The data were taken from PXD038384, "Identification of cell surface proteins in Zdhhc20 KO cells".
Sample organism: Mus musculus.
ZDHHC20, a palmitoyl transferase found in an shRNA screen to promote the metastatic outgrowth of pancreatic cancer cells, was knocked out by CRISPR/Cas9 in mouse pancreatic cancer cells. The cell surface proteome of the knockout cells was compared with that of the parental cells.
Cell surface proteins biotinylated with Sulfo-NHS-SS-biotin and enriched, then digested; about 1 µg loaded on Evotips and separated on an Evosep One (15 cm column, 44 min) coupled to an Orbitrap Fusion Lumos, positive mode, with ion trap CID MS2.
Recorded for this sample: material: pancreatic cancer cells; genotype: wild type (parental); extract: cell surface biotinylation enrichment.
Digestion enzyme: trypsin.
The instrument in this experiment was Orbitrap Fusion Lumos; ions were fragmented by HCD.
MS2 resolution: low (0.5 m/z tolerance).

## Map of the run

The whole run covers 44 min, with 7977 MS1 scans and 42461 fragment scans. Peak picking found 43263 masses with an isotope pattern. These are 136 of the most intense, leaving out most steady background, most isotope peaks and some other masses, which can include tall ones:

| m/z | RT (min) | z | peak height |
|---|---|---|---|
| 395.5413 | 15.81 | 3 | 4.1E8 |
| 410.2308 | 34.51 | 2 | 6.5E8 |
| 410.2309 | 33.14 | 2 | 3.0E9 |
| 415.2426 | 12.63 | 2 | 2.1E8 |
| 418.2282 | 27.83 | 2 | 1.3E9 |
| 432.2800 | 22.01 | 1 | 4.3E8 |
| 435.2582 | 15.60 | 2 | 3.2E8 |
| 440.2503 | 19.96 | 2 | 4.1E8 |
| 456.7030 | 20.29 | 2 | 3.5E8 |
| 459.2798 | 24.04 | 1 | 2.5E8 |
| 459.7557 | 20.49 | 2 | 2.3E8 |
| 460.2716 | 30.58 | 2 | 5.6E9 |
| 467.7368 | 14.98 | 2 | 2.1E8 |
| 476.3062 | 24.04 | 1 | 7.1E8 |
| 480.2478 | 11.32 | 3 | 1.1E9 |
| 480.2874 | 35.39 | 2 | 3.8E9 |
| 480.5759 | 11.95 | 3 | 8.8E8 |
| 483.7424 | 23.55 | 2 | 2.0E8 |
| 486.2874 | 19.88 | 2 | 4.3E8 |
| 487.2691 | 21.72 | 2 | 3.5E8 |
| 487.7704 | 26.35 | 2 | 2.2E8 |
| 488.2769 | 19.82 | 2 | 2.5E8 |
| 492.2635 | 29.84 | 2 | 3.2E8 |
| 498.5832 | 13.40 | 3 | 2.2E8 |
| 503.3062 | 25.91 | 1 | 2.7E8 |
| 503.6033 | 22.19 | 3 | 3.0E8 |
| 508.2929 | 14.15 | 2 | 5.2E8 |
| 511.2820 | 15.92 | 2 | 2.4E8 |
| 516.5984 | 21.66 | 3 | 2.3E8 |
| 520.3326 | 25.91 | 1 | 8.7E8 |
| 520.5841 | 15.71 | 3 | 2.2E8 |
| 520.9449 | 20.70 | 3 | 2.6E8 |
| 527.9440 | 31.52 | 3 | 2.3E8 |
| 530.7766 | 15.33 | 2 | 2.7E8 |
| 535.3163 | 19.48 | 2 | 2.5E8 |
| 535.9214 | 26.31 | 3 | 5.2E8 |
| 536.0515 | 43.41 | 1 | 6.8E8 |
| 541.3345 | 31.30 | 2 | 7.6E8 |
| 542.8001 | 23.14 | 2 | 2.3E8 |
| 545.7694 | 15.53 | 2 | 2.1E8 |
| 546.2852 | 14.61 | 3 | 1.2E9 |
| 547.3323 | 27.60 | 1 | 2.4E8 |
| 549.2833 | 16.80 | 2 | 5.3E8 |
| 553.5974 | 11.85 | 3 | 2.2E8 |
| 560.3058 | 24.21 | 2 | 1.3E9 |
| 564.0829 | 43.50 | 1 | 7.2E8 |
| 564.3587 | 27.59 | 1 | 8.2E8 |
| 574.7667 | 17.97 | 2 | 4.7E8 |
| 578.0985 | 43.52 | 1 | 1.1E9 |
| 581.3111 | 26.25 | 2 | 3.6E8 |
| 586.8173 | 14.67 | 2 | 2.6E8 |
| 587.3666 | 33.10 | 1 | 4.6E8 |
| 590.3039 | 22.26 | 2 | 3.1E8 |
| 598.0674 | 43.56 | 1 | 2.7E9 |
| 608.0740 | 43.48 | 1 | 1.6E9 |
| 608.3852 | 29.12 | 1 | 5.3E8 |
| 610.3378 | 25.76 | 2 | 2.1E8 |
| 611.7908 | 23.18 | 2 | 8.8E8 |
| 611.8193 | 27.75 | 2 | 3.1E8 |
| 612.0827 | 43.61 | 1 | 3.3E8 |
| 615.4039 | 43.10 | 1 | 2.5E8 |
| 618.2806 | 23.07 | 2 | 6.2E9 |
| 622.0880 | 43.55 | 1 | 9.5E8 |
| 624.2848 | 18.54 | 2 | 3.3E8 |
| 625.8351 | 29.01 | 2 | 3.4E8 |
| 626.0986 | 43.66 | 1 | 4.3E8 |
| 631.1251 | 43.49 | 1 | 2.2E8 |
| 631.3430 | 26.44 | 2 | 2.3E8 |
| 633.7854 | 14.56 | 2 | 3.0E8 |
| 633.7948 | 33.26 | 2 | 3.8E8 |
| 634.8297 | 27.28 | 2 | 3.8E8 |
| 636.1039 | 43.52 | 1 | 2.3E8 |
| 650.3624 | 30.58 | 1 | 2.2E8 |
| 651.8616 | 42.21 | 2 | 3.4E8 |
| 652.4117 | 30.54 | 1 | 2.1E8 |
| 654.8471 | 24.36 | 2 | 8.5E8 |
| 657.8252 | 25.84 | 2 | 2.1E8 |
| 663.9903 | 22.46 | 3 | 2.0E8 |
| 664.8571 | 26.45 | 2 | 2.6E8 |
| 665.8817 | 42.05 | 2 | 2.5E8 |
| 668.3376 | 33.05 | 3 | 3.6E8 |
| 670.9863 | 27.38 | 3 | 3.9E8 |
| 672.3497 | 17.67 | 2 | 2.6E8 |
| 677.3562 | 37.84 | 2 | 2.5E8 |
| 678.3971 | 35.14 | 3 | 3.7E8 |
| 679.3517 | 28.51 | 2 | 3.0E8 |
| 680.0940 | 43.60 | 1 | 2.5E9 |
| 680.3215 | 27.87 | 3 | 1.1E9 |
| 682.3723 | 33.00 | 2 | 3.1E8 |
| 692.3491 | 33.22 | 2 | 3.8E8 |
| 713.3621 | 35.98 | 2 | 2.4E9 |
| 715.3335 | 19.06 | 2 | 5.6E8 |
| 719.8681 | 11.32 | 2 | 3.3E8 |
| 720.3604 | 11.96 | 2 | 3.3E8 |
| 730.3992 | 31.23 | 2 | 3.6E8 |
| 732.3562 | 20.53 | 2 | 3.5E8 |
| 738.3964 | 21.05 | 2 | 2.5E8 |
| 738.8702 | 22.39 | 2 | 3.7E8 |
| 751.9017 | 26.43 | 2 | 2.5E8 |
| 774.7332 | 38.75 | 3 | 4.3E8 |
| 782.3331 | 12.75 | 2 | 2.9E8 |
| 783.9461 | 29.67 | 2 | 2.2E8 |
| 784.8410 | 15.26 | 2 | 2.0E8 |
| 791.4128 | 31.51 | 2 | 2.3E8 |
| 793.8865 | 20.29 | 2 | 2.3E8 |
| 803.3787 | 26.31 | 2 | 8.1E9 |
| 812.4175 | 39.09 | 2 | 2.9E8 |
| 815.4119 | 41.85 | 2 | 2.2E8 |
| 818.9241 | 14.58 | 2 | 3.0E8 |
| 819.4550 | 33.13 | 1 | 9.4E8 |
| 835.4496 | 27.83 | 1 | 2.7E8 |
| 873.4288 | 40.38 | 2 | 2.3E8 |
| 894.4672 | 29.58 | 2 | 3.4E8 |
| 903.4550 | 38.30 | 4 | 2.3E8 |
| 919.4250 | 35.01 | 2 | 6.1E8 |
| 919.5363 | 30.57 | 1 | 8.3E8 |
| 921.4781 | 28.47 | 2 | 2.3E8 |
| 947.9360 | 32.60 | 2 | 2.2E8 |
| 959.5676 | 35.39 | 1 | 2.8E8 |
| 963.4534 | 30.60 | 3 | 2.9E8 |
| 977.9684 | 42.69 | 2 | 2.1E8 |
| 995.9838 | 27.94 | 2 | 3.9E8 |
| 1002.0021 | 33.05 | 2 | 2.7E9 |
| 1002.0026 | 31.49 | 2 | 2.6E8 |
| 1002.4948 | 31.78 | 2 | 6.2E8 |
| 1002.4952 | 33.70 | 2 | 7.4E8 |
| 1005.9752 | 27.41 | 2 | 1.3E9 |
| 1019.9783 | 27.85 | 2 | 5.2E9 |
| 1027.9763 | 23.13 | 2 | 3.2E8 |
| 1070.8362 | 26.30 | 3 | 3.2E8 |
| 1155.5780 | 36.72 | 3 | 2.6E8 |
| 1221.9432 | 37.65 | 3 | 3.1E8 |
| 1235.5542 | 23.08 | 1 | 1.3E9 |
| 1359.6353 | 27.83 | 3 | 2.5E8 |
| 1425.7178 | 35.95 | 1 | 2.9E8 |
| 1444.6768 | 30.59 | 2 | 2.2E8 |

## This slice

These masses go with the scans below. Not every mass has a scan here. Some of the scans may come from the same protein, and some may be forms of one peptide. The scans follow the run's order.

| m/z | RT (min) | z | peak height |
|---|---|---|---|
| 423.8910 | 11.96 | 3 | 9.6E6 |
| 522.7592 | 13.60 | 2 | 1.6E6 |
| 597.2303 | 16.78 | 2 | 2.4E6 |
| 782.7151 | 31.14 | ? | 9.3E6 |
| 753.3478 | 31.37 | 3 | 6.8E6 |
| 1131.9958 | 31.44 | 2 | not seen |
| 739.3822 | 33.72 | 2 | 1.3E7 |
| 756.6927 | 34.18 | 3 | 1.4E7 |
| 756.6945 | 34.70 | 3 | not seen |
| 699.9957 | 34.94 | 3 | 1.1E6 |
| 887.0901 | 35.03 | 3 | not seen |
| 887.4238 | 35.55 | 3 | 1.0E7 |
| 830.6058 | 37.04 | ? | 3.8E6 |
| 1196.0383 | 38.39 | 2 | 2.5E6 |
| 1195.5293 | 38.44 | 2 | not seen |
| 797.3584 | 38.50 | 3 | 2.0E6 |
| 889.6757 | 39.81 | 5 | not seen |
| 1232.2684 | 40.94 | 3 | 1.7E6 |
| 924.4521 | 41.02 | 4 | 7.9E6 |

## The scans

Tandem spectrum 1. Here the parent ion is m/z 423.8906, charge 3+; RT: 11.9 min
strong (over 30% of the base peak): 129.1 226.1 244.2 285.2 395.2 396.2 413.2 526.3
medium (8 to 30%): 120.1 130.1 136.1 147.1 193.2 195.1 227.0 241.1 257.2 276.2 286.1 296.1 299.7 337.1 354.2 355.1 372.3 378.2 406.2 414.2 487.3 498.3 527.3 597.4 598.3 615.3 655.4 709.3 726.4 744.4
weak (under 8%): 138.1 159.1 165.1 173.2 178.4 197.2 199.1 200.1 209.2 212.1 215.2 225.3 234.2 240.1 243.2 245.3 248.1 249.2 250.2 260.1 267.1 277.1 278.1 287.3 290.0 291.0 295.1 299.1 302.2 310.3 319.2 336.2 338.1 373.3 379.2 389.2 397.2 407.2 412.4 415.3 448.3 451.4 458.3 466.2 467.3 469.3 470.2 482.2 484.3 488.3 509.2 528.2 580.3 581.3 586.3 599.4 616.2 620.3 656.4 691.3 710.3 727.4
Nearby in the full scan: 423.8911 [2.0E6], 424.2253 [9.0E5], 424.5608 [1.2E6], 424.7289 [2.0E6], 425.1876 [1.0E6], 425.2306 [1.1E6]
Marked peaks:
ion	m/z
y1	147.1
y2	244.2
y3	372.3
y4	487.3
y5	615.3
y6	744.4
b2	285.2
b3	413.2
b4	526.3
b5	655.4
y1-H2O	129.1
y2-H2O	226.1
y3-H2O	354.2
y4-H2O	469.3
y5-H2O	597.4
y5-NH3	598.3
y6-H2O	726.4
b2-H2O	267.1
b3-H2O	395.2
a2	257.2
a4	498.3
Imm-F	120.1
y3 iso1	373.3
b3-H2O iso1	396.2
b3 iso1	414.2
y4 iso1	488.3
b4 iso1	527.3
y5-NH3 iso1	599.4
y5 iso1	616.2
b5 iso1	656.4
Peptide: HFQLEQDKPK
Match probability: 0.99
From: Fatty acid synthase (Fasn, P19096)

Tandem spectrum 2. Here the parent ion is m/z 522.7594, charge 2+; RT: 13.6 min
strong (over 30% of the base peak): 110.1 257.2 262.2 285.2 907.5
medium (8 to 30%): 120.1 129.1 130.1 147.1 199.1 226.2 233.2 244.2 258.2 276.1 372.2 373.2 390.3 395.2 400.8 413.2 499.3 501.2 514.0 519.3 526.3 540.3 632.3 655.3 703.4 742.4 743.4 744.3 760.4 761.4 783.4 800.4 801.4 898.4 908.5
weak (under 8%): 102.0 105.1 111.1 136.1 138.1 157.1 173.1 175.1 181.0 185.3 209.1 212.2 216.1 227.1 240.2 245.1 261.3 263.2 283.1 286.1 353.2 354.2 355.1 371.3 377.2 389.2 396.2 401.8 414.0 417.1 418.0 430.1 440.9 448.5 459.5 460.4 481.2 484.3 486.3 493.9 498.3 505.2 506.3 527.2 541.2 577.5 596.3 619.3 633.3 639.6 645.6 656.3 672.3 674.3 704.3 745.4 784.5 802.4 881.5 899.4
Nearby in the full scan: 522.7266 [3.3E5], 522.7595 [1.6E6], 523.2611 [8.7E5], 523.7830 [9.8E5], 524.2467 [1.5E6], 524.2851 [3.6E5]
Relative to scan 1, the neutral mass is about 225.15 Da lighter. Recurring here: that scan's b2, b3, b4, b5 and y1. Shifted by that mass: that scan's y4 to 262.2 (y2 here), y5 to 390.3 (y3 here), y6 to 519.3 (y4 here).
Marked peaks:
ion	m/z
y1	147.1
y2	262.2
y3	390.3
y4	519.3
y5	632.3
y6	760.4
y7	907.5
b2	285.2
b3	413.2
b4	526.3
b5	655.3
b6	783.4
b7	898.4
y1-H2O	129.1
y2-H2O	244.2
y3-H2O	372.2
y3-NH3	373.2
y4-H2O	501.2
y6-H2O	742.4
y6-NH3	743.4
b3-H2O	395.2
b7-NH3	881.5
a2	257.2
a4	498.3
p-H2O++	514.0
Imm-F	120.1
b3 iso1	414.0
b4 iso1	527.2
y5 iso1	633.3
b5 iso1	656.3
y6-NH3 iso1	744.3
y6 iso1	761.4
b6 iso1	784.5
b7 iso1	899.4
y7 iso1	908.5
Peptide: HFQLEQDK
Match probability: 0.99
From: Fatty acid synthase (Fasn, P19096)

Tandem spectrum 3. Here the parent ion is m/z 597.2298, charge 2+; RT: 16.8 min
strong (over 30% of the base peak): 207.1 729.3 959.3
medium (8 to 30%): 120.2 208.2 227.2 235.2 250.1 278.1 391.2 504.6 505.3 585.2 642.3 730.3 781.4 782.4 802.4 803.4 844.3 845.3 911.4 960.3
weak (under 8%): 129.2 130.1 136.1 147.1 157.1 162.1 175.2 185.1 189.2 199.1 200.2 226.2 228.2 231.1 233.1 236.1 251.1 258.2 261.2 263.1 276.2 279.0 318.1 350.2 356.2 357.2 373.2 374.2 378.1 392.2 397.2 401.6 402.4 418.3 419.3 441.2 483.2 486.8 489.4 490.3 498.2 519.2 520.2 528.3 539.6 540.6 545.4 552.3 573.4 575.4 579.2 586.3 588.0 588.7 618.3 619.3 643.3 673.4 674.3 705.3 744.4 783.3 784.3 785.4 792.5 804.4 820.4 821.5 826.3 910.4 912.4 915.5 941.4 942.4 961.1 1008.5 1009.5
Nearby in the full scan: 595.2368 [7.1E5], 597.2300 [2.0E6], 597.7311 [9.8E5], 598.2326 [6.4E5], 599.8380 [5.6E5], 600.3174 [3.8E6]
Marked peaks:
ion	m/z
y1	175.2
y2	278.1
y3	441.2
y4	498.2
y5	585.2
y6	642.3
y7	729.3
y8	844.3
y9	959.3
b2	235.2
b3	350.2
b5	552.3
y1-H2O	157.1
y8-H2O	826.3
y9-H2O	941.4
a2	207.1
Imm-F	120.2
Imm-Y	136.1
y5 iso1	586.3
y6 iso1	643.3
y7 iso1	730.3
y8 iso1	845.3
y9 iso1	960.3
Peptide: SFDDSGSGYCR
Match probability: 0.99
From: Fatty acid synthase (Fasn, P19096)

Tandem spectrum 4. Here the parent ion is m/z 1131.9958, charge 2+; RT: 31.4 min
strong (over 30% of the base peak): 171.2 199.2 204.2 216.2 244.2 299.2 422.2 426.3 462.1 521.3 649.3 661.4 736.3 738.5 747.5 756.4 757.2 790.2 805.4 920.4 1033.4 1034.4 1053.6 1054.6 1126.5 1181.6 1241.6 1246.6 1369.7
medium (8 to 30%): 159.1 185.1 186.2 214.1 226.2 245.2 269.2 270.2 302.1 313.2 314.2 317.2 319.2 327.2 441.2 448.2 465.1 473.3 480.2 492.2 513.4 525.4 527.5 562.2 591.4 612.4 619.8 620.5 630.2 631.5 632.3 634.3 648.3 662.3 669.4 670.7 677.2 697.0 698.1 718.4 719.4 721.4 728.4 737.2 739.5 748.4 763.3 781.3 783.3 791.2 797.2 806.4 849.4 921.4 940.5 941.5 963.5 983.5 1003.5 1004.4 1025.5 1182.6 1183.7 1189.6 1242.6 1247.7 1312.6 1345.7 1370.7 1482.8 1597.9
Marked peaks:
ion	m/z
y2	204.2
y3	319.2
y4	422.2
y5	521.3
y6	649.3
y7	736.3
y8	849.4
y9	963.5
y10	1126.5
y11	1241.6
y12	1312.6
y13	1369.7
y14	1482.8
y15	1597.9
b2	159.1
b3	216.2
b4	317.2
b5	480.2
b8	781.3
y2-H2O	186.2
y3-NH3	302.1
y6-NH3	632.3
b4-H2O	299.2
b5-H2O	462.1
b7-H2O	648.3
b8-H2O	763.3
y7 iso1	737.2
y11 iso1	1242.6
y13 iso1	1370.7
Peptide: TGGTYGEDLGADYNLSQVCDGK
Match probability: 0.99
From: Fatty acid synthase (Fasn, P19096)

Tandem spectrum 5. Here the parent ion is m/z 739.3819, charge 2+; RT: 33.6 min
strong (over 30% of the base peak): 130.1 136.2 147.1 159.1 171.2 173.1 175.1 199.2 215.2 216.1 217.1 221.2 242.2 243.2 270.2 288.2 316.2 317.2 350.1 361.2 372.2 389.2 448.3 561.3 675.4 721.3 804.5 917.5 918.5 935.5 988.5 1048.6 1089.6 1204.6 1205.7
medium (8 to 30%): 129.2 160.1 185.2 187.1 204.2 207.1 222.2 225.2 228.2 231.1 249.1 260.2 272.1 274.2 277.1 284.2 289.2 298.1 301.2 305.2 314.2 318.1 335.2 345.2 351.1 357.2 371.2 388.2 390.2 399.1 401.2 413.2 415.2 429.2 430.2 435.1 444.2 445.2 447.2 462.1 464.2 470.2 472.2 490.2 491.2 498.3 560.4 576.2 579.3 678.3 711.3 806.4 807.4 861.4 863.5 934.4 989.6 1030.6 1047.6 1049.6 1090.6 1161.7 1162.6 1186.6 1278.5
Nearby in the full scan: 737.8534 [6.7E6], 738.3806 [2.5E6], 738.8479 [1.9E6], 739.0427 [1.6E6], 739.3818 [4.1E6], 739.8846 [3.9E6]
Marked peaks:
ion	m/z
y1	147.1
y2	260.2
y3	361.2
y4	448.3
y5	561.3
y6	675.4
y7	804.5
y8	917.5
y9	988.5
y10	1089.6
y11	1204.6
b2	175.1
b3	274.2
b4	389.2
b5	490.2
b10	1030.6
y1-H2O	129.2
y2-H2O	242.2
b4-H2O	371.2
b5-H2O	472.2
a5	462.1
y8 iso1	918.5
y9 iso1	989.6
y10 iso1	1090.6
y11 iso1	1205.7
Peptide: ACVDTALENLSTLK
Match probability: 0.99
From: Fatty acid synthase (Fasn, P19096)

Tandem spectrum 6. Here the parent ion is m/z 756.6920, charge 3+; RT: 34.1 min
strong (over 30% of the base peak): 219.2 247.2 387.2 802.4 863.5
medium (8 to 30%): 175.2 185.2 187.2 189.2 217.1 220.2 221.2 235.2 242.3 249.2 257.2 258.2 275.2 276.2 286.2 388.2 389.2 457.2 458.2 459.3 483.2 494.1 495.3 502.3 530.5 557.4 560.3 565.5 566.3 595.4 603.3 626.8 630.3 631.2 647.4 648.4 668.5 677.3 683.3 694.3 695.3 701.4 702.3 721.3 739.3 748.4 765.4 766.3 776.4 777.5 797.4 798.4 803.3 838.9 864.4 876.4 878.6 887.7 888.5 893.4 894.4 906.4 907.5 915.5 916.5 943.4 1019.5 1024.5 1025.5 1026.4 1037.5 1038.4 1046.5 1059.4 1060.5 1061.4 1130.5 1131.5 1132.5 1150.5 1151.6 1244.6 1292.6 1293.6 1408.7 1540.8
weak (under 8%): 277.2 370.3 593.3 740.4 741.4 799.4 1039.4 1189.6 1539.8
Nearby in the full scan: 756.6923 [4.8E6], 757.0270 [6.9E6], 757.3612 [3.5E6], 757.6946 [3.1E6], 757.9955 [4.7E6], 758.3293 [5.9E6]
Marked peaks:
ion	m/z
y2	275.2
y4	459.3
y5	560.3
y6	647.4
y7	776.4
y8	863.5
y13	1408.7
y14	1539.8
y15++	838.9
y16++	887.7
b2	247.2
b4	495.3
b9	1060.5
b10	1189.6
b10++	595.4
b11	1292.6
y2-H2O	257.2
y3-H2O	370.3
y6-NH3	630.3
b12-H2O++	694.3
b14-H2O++	802.4
a2	219.2
a6	701.4
y6 iso1	648.4
y7 iso1	777.5
y8 iso1	864.4
b9 iso1	1061.4
b11 iso1	1293.6
y14 iso1	1540.8
Peptide: FVFTPHMEAECLSESTALQK
Match probability: 0.99
From: Fatty acid synthase (Fasn, P19096)

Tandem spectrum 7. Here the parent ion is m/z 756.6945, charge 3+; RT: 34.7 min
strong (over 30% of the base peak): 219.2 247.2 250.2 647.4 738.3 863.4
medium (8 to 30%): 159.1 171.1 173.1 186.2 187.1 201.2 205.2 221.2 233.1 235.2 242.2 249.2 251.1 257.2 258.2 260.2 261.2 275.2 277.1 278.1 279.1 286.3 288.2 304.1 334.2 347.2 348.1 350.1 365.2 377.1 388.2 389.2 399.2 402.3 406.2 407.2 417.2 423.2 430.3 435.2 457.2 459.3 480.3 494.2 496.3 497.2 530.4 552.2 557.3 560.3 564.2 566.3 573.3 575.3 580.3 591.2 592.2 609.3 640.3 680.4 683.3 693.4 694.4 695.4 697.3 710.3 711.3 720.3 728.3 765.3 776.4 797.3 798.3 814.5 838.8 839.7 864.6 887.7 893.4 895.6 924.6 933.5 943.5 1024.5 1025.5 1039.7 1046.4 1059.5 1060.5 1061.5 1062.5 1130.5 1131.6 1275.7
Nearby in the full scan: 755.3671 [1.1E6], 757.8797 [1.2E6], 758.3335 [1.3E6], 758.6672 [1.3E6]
Same precursor as scan 6. The peaks in common include scan 6's y2, y4, y5, y6, y7, y8, y15++ and y16++.
Marked peaks:
ion	m/z
y2	275.2
y3	388.2
y4	459.3
y5	560.3
y6	647.4
y7	776.4
y8	863.4
y12++	640.3
y15++	838.8
y16++	887.7
b2	247.2
b6++	365.2
y2-H2O	257.2
a2	219.2
b13-H2O++ or b13-NH3++	738.3
y8 iso1	864.6
Peptide: FVFTPHMEAECLSESTALQK
Match probability: 0.99
From: Fatty acid synthase (Fasn, P19096)

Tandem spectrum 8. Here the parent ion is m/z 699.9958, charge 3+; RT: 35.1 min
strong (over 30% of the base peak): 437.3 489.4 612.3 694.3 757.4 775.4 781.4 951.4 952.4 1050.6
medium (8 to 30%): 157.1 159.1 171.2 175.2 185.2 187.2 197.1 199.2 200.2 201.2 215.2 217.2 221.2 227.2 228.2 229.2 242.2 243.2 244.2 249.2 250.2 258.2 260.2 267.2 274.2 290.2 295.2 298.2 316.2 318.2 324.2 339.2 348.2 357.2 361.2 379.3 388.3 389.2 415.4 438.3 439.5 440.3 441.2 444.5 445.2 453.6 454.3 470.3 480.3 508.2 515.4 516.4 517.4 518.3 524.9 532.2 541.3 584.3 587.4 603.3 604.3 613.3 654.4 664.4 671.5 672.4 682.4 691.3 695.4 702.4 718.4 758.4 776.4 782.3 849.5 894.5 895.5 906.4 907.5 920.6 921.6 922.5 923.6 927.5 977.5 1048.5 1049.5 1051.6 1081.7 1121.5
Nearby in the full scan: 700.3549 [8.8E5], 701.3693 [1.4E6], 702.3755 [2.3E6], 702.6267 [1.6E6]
Marked peaks:
ion	m/z
y2	250.2
y4	508.2
y5	694.3
y6	781.4
y7	894.5
y8	951.4
y9	1050.6
y10	1121.5
b2	187.2
b3	324.2
b4	437.3
b6++	316.2
b8	775.4
b8++	388.3
b9	906.4
b10	977.5
b10++	489.4
b11	1048.5
b11++	524.9
y3-H2O	361.2
b8-H2O	757.4
Imm-W	159.1
b4 iso1	438.3
y5 iso1	695.4
b8-H2O iso1	758.4
b8 iso1	776.4
y6 iso1	782.3
y7 iso1	895.5
b9 iso1	907.5
y8 iso1	952.4
b11 iso1	1049.5
y9 iso1	1051.6
Peptide: DAHLPPGSMAAVGLSWEECK
Match probability: 0.99
From: Fatty acid synthase (Fasn, P19096)

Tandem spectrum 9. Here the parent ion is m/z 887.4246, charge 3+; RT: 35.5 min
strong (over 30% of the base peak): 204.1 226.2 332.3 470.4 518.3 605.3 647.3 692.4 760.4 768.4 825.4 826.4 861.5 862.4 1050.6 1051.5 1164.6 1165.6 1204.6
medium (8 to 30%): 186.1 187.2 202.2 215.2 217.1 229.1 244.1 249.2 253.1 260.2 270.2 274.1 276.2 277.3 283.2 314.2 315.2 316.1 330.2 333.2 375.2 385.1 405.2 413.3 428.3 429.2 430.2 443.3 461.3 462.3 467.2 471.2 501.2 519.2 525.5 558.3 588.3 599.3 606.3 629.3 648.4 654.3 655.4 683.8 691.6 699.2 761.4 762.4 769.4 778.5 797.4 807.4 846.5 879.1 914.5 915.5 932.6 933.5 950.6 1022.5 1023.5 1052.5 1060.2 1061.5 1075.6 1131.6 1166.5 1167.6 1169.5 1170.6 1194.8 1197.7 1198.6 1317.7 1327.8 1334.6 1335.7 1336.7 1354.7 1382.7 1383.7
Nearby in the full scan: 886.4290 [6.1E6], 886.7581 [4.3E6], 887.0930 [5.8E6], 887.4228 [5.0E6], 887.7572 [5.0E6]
Marked peaks:
ion	m/z
y2	204.1
y3	332.3
y4	461.3
y5	518.3
y6	647.3
y7	760.4
y8	861.5
y9	932.6
y10	1061.5
y11	1164.6
y13	1334.6
b2	270.2
b5	605.3
b6	768.4
b7	825.4
b7++	413.3
b9	1050.6
b10	1197.7
b10++	599.3
b12	1382.7
b17++	950.6
y2-H2O	186.1
y2-NH3	187.2
y3-H2O	314.2
y3-NH3	315.2
y4-H2O	443.3
y6-H2O	629.3
y9-H2O	914.5
y13-NH3	1317.7
b5-NH3	588.3
b7-H2O	807.4
y5 iso1	519.2
y6 iso1	648.4
y7 iso1	761.4
b7 iso1	826.4
y11 iso1	1165.6
b10 iso1	1198.6
y13 iso1	1335.7
Peptide: LRGYDYGPQFQGICEATLEGEQGK at M+1
Match probability: 0.98
From: Fatty acid synthase (Fasn, P19096)

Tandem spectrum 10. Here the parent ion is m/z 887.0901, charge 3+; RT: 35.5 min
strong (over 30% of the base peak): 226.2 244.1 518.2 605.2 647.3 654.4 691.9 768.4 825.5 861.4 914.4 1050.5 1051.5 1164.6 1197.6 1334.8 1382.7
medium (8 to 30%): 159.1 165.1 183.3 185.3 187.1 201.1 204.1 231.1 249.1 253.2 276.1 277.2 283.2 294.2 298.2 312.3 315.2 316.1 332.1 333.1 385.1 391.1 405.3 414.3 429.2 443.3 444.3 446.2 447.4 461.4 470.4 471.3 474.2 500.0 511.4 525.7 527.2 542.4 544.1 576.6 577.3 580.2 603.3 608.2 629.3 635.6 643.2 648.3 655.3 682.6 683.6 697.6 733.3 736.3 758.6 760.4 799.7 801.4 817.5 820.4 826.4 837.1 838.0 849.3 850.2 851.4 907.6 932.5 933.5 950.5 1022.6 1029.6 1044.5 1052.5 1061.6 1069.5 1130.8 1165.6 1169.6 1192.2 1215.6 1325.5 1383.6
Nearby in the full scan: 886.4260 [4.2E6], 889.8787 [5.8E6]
Marked peaks:
ion	m/z
y2	204.1
y3	332.1
y4	461.4
y4++	231.1
y5	518.2
y6	647.3
y7	760.4
y8	861.4
y9	932.5
y10	1061.6
y13	1334.8
b5	605.2
b6	768.4
b7	825.5
b9	1050.5
b9++	525.7
b10	1197.6
b11	1325.5
b12	1382.7
b12++	691.9
b17++	950.5
y2-NH3	187.1
y3-NH3	315.2
y4-H2O	443.3
y4-NH3	444.3
y6-H2O	629.3
y9-H2O	914.4
y10-NH3	1044.5
b2-NH3	253.2
a5	577.3
a10	1169.6
y11 or b21++	1164.6
b7 iso1	826.4
b9 iso1	1051.5
b12 iso1	1383.6
Peptide: LRGYDYGPQFQGICEATLEGEQGK
Match probability: 0.99
From: Fatty acid synthase (Fasn, P19096)

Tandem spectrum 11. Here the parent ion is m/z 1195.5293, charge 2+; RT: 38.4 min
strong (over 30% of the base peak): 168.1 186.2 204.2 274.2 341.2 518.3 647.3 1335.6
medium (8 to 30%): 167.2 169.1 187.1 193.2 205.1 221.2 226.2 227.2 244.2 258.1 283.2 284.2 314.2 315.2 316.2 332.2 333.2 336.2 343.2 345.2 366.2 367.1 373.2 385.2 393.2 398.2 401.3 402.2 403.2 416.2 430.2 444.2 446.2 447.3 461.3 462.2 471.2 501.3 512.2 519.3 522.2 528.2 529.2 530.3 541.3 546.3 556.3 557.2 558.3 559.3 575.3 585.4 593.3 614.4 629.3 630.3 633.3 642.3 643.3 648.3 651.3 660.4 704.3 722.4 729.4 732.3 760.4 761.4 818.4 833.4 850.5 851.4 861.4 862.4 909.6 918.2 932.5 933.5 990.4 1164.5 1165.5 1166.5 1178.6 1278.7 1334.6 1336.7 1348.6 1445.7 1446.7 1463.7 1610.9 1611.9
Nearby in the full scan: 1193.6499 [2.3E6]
Relative to scan 10, this peptide measures about 269.20 Da lighter. The peaks in common include scan 10's y3, y4, y5, y6, y7, y8, y9 and y13. Moved by the same mass: that scan's b5 to 336.2 (b3 here), b7 to 556.3 (b5 here).
Marked peaks:
ion	m/z
y2	204.2
y3	332.2
y4	461.3
y5	518.3
y6	647.3
y7	760.4
y8	861.4
y9	932.5
y11	1164.5
y13	1334.6
b2	221.2
b3	336.2
b5	556.3
y2-H2O	186.2
y3-H2O	314.2
y3-NH3	315.2
y4-NH3	444.2
y5-NH3	501.3
y6-H2O	629.3
y14-NH3	1445.7
a2	193.2
a4	471.2
a5	528.2
y6-NH3 or y12-H2O++	630.3
y5 iso1	519.3
y6 iso1	648.3
y7 iso1	761.4
y8 iso1	862.4
y9 iso1	933.5
y14-NH3 iso1	1446.7
Peptide: GYDYGPQFQGICEATLEGEQGK
Match probability: 0.99
From: Fatty acid synthase (Fasn, P19096)

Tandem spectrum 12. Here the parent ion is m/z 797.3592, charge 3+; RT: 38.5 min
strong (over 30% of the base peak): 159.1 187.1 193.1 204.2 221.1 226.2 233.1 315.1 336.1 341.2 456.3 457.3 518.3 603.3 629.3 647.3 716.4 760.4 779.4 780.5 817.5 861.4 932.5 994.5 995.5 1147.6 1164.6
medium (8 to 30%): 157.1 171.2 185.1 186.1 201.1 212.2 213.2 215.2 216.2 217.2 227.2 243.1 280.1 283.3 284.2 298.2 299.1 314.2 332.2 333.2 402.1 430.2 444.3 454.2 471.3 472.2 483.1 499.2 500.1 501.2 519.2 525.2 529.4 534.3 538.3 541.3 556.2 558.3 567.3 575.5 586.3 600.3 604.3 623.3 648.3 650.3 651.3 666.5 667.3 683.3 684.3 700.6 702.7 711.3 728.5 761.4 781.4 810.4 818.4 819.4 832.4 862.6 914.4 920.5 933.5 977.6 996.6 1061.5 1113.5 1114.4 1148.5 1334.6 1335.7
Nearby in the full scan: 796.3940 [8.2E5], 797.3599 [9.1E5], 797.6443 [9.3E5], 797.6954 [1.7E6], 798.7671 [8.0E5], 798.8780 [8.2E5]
The same neutral mass as scan 11, at another charge and at about the same time. Shared peaks include scan 11's y3, y5, y6, y7, y8, y9, y11 and y13.
Marked peaks:
ion	m/z
y2	204.2
y3	332.2
y5	518.3
y6	647.3
y7	760.4
y8	861.4
y9	932.5
y10	1061.5
y11	1164.6
y13	1334.6
b2	221.1
b3	336.1
b4	499.2
b5	556.2
b10	1113.5
y2-NH3	187.1
y3-H2O	314.2
y5-NH3	501.2
a2	193.1
y5 iso1	519.2
y6 iso1	648.3
y7 iso1	761.4
y8 iso1	862.6
y9 iso1	933.5
y13 iso1	1335.7
Peptide: GYDYGPQFQGICEATLEGEQGK
Match probability: 0.99
From: Fatty acid synthase (Fasn, P19096)

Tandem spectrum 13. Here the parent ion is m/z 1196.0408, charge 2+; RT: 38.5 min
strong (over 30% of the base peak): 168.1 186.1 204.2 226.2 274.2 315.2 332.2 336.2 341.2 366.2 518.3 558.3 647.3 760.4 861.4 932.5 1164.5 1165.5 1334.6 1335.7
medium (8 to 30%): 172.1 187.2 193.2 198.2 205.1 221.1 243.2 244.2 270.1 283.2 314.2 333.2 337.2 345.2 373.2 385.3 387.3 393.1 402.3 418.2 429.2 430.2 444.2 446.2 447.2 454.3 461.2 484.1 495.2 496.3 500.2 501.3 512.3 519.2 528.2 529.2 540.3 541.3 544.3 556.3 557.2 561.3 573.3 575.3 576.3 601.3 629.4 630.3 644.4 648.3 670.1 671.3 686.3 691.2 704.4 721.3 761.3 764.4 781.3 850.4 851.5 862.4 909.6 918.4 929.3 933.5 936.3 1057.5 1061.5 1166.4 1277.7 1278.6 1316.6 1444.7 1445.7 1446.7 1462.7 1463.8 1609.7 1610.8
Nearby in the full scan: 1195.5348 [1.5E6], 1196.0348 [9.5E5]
Marked peaks:
ion	m/z
y2	204.2
y3	332.2
y4	461.2
y5	518.3
y6	647.3
y7	760.4
y8	861.4
y9	932.5
y10	1061.5
y11	1164.5
y12	1277.7
y13	1334.6
y14	1462.7
y15	1609.7
b2	221.1
b3	336.2
b5	556.3
b7	781.3
y2-H2O	186.1
y3-H2O	314.2
y4-NH3	444.2
y5-H2O	500.2
y13-H2O	1316.6
y14-NH3	1445.7
b7-NH3	764.4
a2	193.2
a5	528.2
y5 iso1	519.2
y6 iso1	648.3
y7 iso1	761.3
y8 iso1	862.4
y9 iso1	933.5
y11 iso1	1165.5
y12 iso1	1278.6
y13 iso1	1335.7
y14-NH3 iso1	1446.7
y14 iso1	1463.8
y15 iso1	1610.8
Peptide: GYDYGPQFQGICEATLEGEQGK at M+1
Match probability: 0.95
From: Fatty acid synthase (Fasn, P19096)

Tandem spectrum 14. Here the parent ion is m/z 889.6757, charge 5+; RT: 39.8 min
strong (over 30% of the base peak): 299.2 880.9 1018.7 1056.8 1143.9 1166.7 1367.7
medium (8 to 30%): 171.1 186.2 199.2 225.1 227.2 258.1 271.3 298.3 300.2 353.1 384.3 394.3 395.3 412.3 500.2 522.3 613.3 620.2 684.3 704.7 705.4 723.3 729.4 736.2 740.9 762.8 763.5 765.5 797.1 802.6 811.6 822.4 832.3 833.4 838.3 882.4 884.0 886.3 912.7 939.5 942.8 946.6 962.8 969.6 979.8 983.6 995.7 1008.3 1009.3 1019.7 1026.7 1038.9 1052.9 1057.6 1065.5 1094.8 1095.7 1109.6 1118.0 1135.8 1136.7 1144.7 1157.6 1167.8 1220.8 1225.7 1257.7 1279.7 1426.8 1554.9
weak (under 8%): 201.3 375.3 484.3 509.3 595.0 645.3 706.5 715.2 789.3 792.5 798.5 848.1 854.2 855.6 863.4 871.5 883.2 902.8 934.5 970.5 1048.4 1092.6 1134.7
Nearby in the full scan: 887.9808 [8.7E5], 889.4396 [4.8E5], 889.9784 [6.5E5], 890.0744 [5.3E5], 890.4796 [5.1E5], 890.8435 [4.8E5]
Marked peaks:
ion	m/z
y9	1065.5
y13++	765.5
y16++	942.8
y17++	1008.3
y18++	1056.8
b2	171.1
b12++	620.2
b17++	882.4
b19++	995.7
b20++	1052.9
b22++	1166.7
y24-H2O++	1367.7
a5	484.3
Peptide: VAEVLAGEGHLYSRIPALLNTQPMLQLEYTATDRHPQALK
Match probability: 0.90
From: Fatty acid synthase (Fasn, P19096)

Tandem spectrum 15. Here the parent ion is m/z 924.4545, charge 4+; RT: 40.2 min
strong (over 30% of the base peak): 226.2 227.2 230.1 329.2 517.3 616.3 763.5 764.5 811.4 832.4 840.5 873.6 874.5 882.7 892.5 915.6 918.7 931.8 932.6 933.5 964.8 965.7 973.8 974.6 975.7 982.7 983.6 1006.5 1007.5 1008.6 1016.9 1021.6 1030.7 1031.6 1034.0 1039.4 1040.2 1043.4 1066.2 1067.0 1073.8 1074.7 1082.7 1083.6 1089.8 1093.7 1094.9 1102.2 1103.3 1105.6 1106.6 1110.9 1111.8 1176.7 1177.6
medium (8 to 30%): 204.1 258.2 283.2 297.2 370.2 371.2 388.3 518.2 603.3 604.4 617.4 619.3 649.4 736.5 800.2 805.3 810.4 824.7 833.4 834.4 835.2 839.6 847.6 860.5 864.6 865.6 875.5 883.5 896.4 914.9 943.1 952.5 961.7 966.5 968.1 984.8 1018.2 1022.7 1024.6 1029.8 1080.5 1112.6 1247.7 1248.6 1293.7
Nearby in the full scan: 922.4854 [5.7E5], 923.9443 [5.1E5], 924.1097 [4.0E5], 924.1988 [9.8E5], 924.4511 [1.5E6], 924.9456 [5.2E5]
Marked peaks:
ion	m/z
y4	517.3
y5	616.3
y6	763.5
y7	892.5
y8	1006.5
y9	1105.6
y10	1176.7
y11	1247.7
y18++	965.7
y20++	1073.8
b8	811.4
b21++	1083.6
b3-H2O or y3-H2O	370.2
y3 or b3	388.3
y8 iso1	1007.5
y9 iso1	1106.6
y10 iso1	1177.6
y11 iso1	1248.6
Peptide: QRCPAGVVPACHNSEDTVTISGPQAAVNEFVEQLK
Match probability: 0.99
From: Fatty acid synthase (Fasn, P19096)

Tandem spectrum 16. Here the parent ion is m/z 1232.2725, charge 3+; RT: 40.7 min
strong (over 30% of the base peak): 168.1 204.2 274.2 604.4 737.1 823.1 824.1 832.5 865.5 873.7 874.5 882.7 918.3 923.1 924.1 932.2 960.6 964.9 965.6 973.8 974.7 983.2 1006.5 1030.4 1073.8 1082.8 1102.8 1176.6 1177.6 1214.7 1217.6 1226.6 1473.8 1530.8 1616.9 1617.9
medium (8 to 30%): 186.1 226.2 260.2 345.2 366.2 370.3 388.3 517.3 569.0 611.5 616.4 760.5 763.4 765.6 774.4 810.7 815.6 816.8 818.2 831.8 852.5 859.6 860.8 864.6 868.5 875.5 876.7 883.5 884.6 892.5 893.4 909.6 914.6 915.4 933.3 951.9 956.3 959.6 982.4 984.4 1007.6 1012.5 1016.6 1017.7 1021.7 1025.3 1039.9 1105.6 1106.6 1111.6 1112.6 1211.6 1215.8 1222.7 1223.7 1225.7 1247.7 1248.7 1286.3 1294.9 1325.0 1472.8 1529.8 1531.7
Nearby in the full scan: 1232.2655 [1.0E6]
Same neutral mass as scan 15, in a different charge state and at about the same time. The peaks in common include that scan's y6, y7, y8, y9, y10, y11, y18++ and y20++.
Marked peaks:
ion	m/z
y2	260.2
y4	517.3
y5	616.4
y6	763.4
y7	892.5
y8	1006.5
y9	1105.6
y10	1176.6
y11	1247.7
y13	1472.8
y13++	737.1
y14	1529.8
y14++	765.6
y15	1616.9
y16++	865.5
y18++	965.6
y20++	1073.8
b20++	1039.9
y3-H2O or b3-H2O	370.3
y3 or b3	388.3
p-H2O+++	1226.6
y7 iso1	893.4
y8 iso1	1007.6
Peptide: QRCPAGVVPACHNSEDTVTISGPQAAVNEFVEQLK
Match probability: 0.98
From: Fatty acid synthase (Fasn, P19096)

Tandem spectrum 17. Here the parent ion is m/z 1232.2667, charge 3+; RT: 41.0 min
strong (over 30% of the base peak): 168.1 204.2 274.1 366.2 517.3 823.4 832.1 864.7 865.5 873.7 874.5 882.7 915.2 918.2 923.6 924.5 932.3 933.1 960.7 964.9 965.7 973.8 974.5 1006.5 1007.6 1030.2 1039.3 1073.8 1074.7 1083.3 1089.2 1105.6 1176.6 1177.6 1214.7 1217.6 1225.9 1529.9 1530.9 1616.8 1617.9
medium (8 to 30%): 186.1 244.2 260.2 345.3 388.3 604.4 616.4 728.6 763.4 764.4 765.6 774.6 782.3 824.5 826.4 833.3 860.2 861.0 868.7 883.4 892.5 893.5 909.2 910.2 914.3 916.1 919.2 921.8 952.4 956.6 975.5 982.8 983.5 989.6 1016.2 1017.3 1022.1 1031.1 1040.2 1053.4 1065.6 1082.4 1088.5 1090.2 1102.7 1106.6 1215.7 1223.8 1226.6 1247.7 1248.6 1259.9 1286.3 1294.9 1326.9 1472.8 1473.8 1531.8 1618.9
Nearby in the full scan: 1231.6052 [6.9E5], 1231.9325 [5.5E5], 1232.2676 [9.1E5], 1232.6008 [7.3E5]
Same neutral mass as scan 15, in a different charge state. The peaks in common include scan 15's y5, y6, y7, y8, y9, y10, y11 and y20++.
Marked peaks:
ion	m/z
y2	260.2
y3	388.3
y4	517.3
y5	616.4
y6	763.4
y7	892.5
y8	1006.5
y9	1105.6
y10	1176.6
y11	1247.7
y13	1472.8
y14	1529.9
y14++	765.6
y15	1616.8
y16++	865.5
y19++	1016.2
y20++	1073.8
b11	1082.4
b17++	883.4
b19++	983.5
y9 iso1	1106.6
y10 iso1	1177.6
y11 iso1	1248.6
y13 iso1	1473.8
y14 iso1	1530.9
y15 iso1	1617.9
Peptide: QRCPAGVVPACHNSEDTVTISGPQAAVNEFVEQLK
Match probability: 0.99
From: Fatty acid synthase (Fasn, P19096)

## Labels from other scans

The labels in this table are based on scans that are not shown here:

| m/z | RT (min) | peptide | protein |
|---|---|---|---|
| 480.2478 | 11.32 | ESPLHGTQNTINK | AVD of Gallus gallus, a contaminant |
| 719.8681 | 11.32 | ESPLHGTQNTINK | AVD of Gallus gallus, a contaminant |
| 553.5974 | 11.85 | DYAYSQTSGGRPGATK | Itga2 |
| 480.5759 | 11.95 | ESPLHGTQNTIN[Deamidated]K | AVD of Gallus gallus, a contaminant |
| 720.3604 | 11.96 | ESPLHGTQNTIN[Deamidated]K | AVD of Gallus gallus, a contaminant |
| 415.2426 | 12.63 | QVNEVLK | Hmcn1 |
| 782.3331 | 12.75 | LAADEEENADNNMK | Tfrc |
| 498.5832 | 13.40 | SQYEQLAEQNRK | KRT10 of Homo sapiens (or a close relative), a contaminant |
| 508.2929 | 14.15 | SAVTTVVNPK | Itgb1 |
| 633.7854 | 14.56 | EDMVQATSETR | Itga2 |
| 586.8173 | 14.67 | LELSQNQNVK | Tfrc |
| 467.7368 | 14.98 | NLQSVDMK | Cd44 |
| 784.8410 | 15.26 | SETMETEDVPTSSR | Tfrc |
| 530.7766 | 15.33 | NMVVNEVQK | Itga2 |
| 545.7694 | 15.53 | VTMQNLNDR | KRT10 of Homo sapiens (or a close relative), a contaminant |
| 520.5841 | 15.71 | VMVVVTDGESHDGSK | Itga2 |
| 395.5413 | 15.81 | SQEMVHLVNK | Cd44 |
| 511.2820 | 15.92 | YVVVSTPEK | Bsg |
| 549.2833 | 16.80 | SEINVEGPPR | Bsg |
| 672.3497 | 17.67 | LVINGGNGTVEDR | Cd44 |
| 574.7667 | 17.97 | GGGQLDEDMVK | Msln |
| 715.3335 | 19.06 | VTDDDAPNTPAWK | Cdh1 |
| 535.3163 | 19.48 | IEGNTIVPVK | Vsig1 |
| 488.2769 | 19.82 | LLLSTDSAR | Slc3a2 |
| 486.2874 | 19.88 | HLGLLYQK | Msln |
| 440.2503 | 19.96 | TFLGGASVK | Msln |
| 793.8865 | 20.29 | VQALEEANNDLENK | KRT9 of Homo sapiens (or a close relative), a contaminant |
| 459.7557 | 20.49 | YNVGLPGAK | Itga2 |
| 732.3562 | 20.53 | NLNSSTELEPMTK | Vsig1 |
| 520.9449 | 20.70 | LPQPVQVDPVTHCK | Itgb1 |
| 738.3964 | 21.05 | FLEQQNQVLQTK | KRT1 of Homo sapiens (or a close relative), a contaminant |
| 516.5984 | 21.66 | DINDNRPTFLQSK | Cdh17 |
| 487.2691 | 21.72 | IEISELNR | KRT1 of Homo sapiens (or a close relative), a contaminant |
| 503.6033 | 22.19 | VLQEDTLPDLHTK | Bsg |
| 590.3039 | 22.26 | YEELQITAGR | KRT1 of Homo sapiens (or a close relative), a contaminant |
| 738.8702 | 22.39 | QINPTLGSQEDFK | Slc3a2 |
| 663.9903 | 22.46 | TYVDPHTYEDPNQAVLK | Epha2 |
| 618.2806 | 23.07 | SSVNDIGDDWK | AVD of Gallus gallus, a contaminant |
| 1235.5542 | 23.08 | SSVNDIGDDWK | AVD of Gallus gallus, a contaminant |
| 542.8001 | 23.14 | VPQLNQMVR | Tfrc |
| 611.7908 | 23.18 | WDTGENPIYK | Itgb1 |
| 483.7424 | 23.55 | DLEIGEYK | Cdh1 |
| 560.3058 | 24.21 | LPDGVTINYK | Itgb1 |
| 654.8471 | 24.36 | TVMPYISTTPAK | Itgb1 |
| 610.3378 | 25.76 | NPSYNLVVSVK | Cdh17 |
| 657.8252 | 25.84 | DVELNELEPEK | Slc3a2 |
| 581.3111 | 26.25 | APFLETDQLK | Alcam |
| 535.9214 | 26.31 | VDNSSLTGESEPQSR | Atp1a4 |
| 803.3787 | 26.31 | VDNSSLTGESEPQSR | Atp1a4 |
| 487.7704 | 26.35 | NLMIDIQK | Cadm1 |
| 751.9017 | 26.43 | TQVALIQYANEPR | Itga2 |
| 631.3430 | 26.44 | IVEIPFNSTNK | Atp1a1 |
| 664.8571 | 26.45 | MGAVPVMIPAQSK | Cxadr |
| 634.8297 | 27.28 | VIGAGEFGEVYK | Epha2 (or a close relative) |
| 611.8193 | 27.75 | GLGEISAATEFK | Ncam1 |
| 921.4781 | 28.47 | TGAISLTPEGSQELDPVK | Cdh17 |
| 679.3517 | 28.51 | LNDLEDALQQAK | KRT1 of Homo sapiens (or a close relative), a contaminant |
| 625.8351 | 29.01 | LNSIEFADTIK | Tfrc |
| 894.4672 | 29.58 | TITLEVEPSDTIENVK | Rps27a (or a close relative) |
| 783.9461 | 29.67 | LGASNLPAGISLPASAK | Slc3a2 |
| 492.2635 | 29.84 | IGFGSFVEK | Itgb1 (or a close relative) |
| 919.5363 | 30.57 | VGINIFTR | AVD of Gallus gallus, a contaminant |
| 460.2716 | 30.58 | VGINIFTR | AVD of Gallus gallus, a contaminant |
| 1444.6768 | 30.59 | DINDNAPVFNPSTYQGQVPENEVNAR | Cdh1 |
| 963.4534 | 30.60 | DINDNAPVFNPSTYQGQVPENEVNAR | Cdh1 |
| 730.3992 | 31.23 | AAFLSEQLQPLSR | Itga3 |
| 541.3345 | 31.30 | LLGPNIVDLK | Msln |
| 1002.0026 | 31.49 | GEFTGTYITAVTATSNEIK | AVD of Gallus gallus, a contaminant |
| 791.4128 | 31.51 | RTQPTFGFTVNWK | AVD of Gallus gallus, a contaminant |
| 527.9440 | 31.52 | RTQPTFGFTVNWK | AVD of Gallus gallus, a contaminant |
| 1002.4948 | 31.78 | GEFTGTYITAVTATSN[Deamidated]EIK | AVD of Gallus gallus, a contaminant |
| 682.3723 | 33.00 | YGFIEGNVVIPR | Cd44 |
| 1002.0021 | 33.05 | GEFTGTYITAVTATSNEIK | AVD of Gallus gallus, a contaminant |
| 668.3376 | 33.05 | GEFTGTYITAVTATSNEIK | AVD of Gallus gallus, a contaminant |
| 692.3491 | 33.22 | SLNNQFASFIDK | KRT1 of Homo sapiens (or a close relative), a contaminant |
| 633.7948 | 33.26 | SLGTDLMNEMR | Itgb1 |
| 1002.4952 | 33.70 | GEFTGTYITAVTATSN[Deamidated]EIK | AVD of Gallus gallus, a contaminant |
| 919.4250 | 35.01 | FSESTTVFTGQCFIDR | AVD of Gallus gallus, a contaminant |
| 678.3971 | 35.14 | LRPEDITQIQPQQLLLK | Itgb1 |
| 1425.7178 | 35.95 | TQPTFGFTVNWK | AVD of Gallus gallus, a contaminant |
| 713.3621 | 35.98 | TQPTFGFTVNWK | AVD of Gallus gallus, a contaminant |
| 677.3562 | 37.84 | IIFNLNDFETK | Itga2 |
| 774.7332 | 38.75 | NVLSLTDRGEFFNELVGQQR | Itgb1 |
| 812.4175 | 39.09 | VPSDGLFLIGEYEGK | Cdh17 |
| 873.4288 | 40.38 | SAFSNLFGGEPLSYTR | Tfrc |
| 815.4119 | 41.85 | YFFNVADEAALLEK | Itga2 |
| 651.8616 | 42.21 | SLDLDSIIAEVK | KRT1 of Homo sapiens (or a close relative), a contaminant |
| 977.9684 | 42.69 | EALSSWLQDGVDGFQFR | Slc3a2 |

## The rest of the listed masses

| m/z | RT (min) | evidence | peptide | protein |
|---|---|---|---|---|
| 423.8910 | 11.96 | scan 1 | HFQLEQDKPK | Fasn |
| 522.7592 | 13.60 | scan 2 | HFQLEQDK | Fasn |
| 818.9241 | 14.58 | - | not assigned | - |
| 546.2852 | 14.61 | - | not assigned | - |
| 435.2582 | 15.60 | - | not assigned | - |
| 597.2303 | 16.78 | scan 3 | SFDDSGSGYCR | Fasn |
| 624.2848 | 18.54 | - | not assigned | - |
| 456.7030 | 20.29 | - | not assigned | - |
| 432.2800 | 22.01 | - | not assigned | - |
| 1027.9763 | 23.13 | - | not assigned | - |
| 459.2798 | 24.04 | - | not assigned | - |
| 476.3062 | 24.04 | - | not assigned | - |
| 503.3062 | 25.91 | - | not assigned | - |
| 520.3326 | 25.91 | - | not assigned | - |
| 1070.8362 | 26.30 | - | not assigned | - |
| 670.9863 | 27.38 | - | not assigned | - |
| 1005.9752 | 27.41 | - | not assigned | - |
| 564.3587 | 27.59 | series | likely an ethoxylated polymer, one of a series 44.026 Da apart in neutral mass | - |
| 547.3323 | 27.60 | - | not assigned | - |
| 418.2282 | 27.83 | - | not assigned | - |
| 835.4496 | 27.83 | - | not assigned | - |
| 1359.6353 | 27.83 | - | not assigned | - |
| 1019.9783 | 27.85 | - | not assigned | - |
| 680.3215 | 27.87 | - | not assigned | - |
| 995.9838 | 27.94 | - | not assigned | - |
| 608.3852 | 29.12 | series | likely an ethoxylated polymer, one of a series 44.026 Da apart in neutral mass | - |
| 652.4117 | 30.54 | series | likely an ethoxylated polymer, one of a series 44.026 Da apart in neutral mass | - |
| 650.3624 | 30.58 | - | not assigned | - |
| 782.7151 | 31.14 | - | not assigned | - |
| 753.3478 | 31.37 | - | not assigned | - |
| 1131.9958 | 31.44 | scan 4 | TGGTYGEDLGADYNLSQVCDGK | Fasn |
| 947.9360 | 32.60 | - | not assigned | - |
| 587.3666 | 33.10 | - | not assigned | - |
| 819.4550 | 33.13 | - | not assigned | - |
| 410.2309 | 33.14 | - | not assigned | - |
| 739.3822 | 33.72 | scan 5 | ACVDTALENLSTLK | Fasn |
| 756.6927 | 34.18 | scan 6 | FVFTPHMEAECLSESTALQK | Fasn |
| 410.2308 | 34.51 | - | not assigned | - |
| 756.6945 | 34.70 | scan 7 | FVFTPHMEAECLSESTALQK | Fasn |
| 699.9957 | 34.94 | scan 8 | DAHLPPGSMAAVGLSWEECK | Fasn |
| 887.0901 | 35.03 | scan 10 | LRGYDYGPQFQGICEATLEGEQGK | Fasn |
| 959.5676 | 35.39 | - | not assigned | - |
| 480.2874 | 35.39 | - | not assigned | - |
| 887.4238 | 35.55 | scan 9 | LRGYDYGPQFQGICEATLEGEQGK at M+1 | Fasn |
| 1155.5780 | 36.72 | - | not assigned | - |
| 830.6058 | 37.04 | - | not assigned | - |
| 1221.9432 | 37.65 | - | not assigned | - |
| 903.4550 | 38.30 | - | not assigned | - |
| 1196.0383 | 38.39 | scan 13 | GYDYGPQFQGICEATLEGEQGK at M+1 | Fasn |
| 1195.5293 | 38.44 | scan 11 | GYDYGPQFQGICEATLEGEQGK | Fasn |
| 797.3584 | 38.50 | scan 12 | GYDYGPQFQGICEATLEGEQGK | Fasn |
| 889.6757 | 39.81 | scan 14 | VAEVLAGEGHLYSRIPALLNTQPMLQLEYTATDRHPQALK | Fasn |
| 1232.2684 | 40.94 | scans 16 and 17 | QRCPAGVVPACHNSEDTVTISGPQAAVNEFVEQLK | Fasn |
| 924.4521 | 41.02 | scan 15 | QRCPAGVVPACHNSEDTVTISGPQAAVNEFVEQLK | Fasn |
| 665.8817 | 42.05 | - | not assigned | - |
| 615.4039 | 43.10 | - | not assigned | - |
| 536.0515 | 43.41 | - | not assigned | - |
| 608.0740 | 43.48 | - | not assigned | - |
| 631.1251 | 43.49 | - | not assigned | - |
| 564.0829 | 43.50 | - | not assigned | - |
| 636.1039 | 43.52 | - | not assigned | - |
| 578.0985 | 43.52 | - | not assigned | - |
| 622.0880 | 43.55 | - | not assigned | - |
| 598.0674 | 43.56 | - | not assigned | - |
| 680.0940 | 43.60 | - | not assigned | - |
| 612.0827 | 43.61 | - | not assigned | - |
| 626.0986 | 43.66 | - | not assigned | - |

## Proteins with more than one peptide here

- Scans 1, 2, 3, 4, 5, 6, 7, 8, 9, 10, 11, 12, 13, 14, 15, 16 and 17: 11 peptides of Fatty acid synthase (Fasn, P19096). These scans cover residues 214-224, 612-666, 997-1020, 1118-1137, 1221-1234, 1237-1276, 1509-1518 and 2443-2464 of its 2504 residues.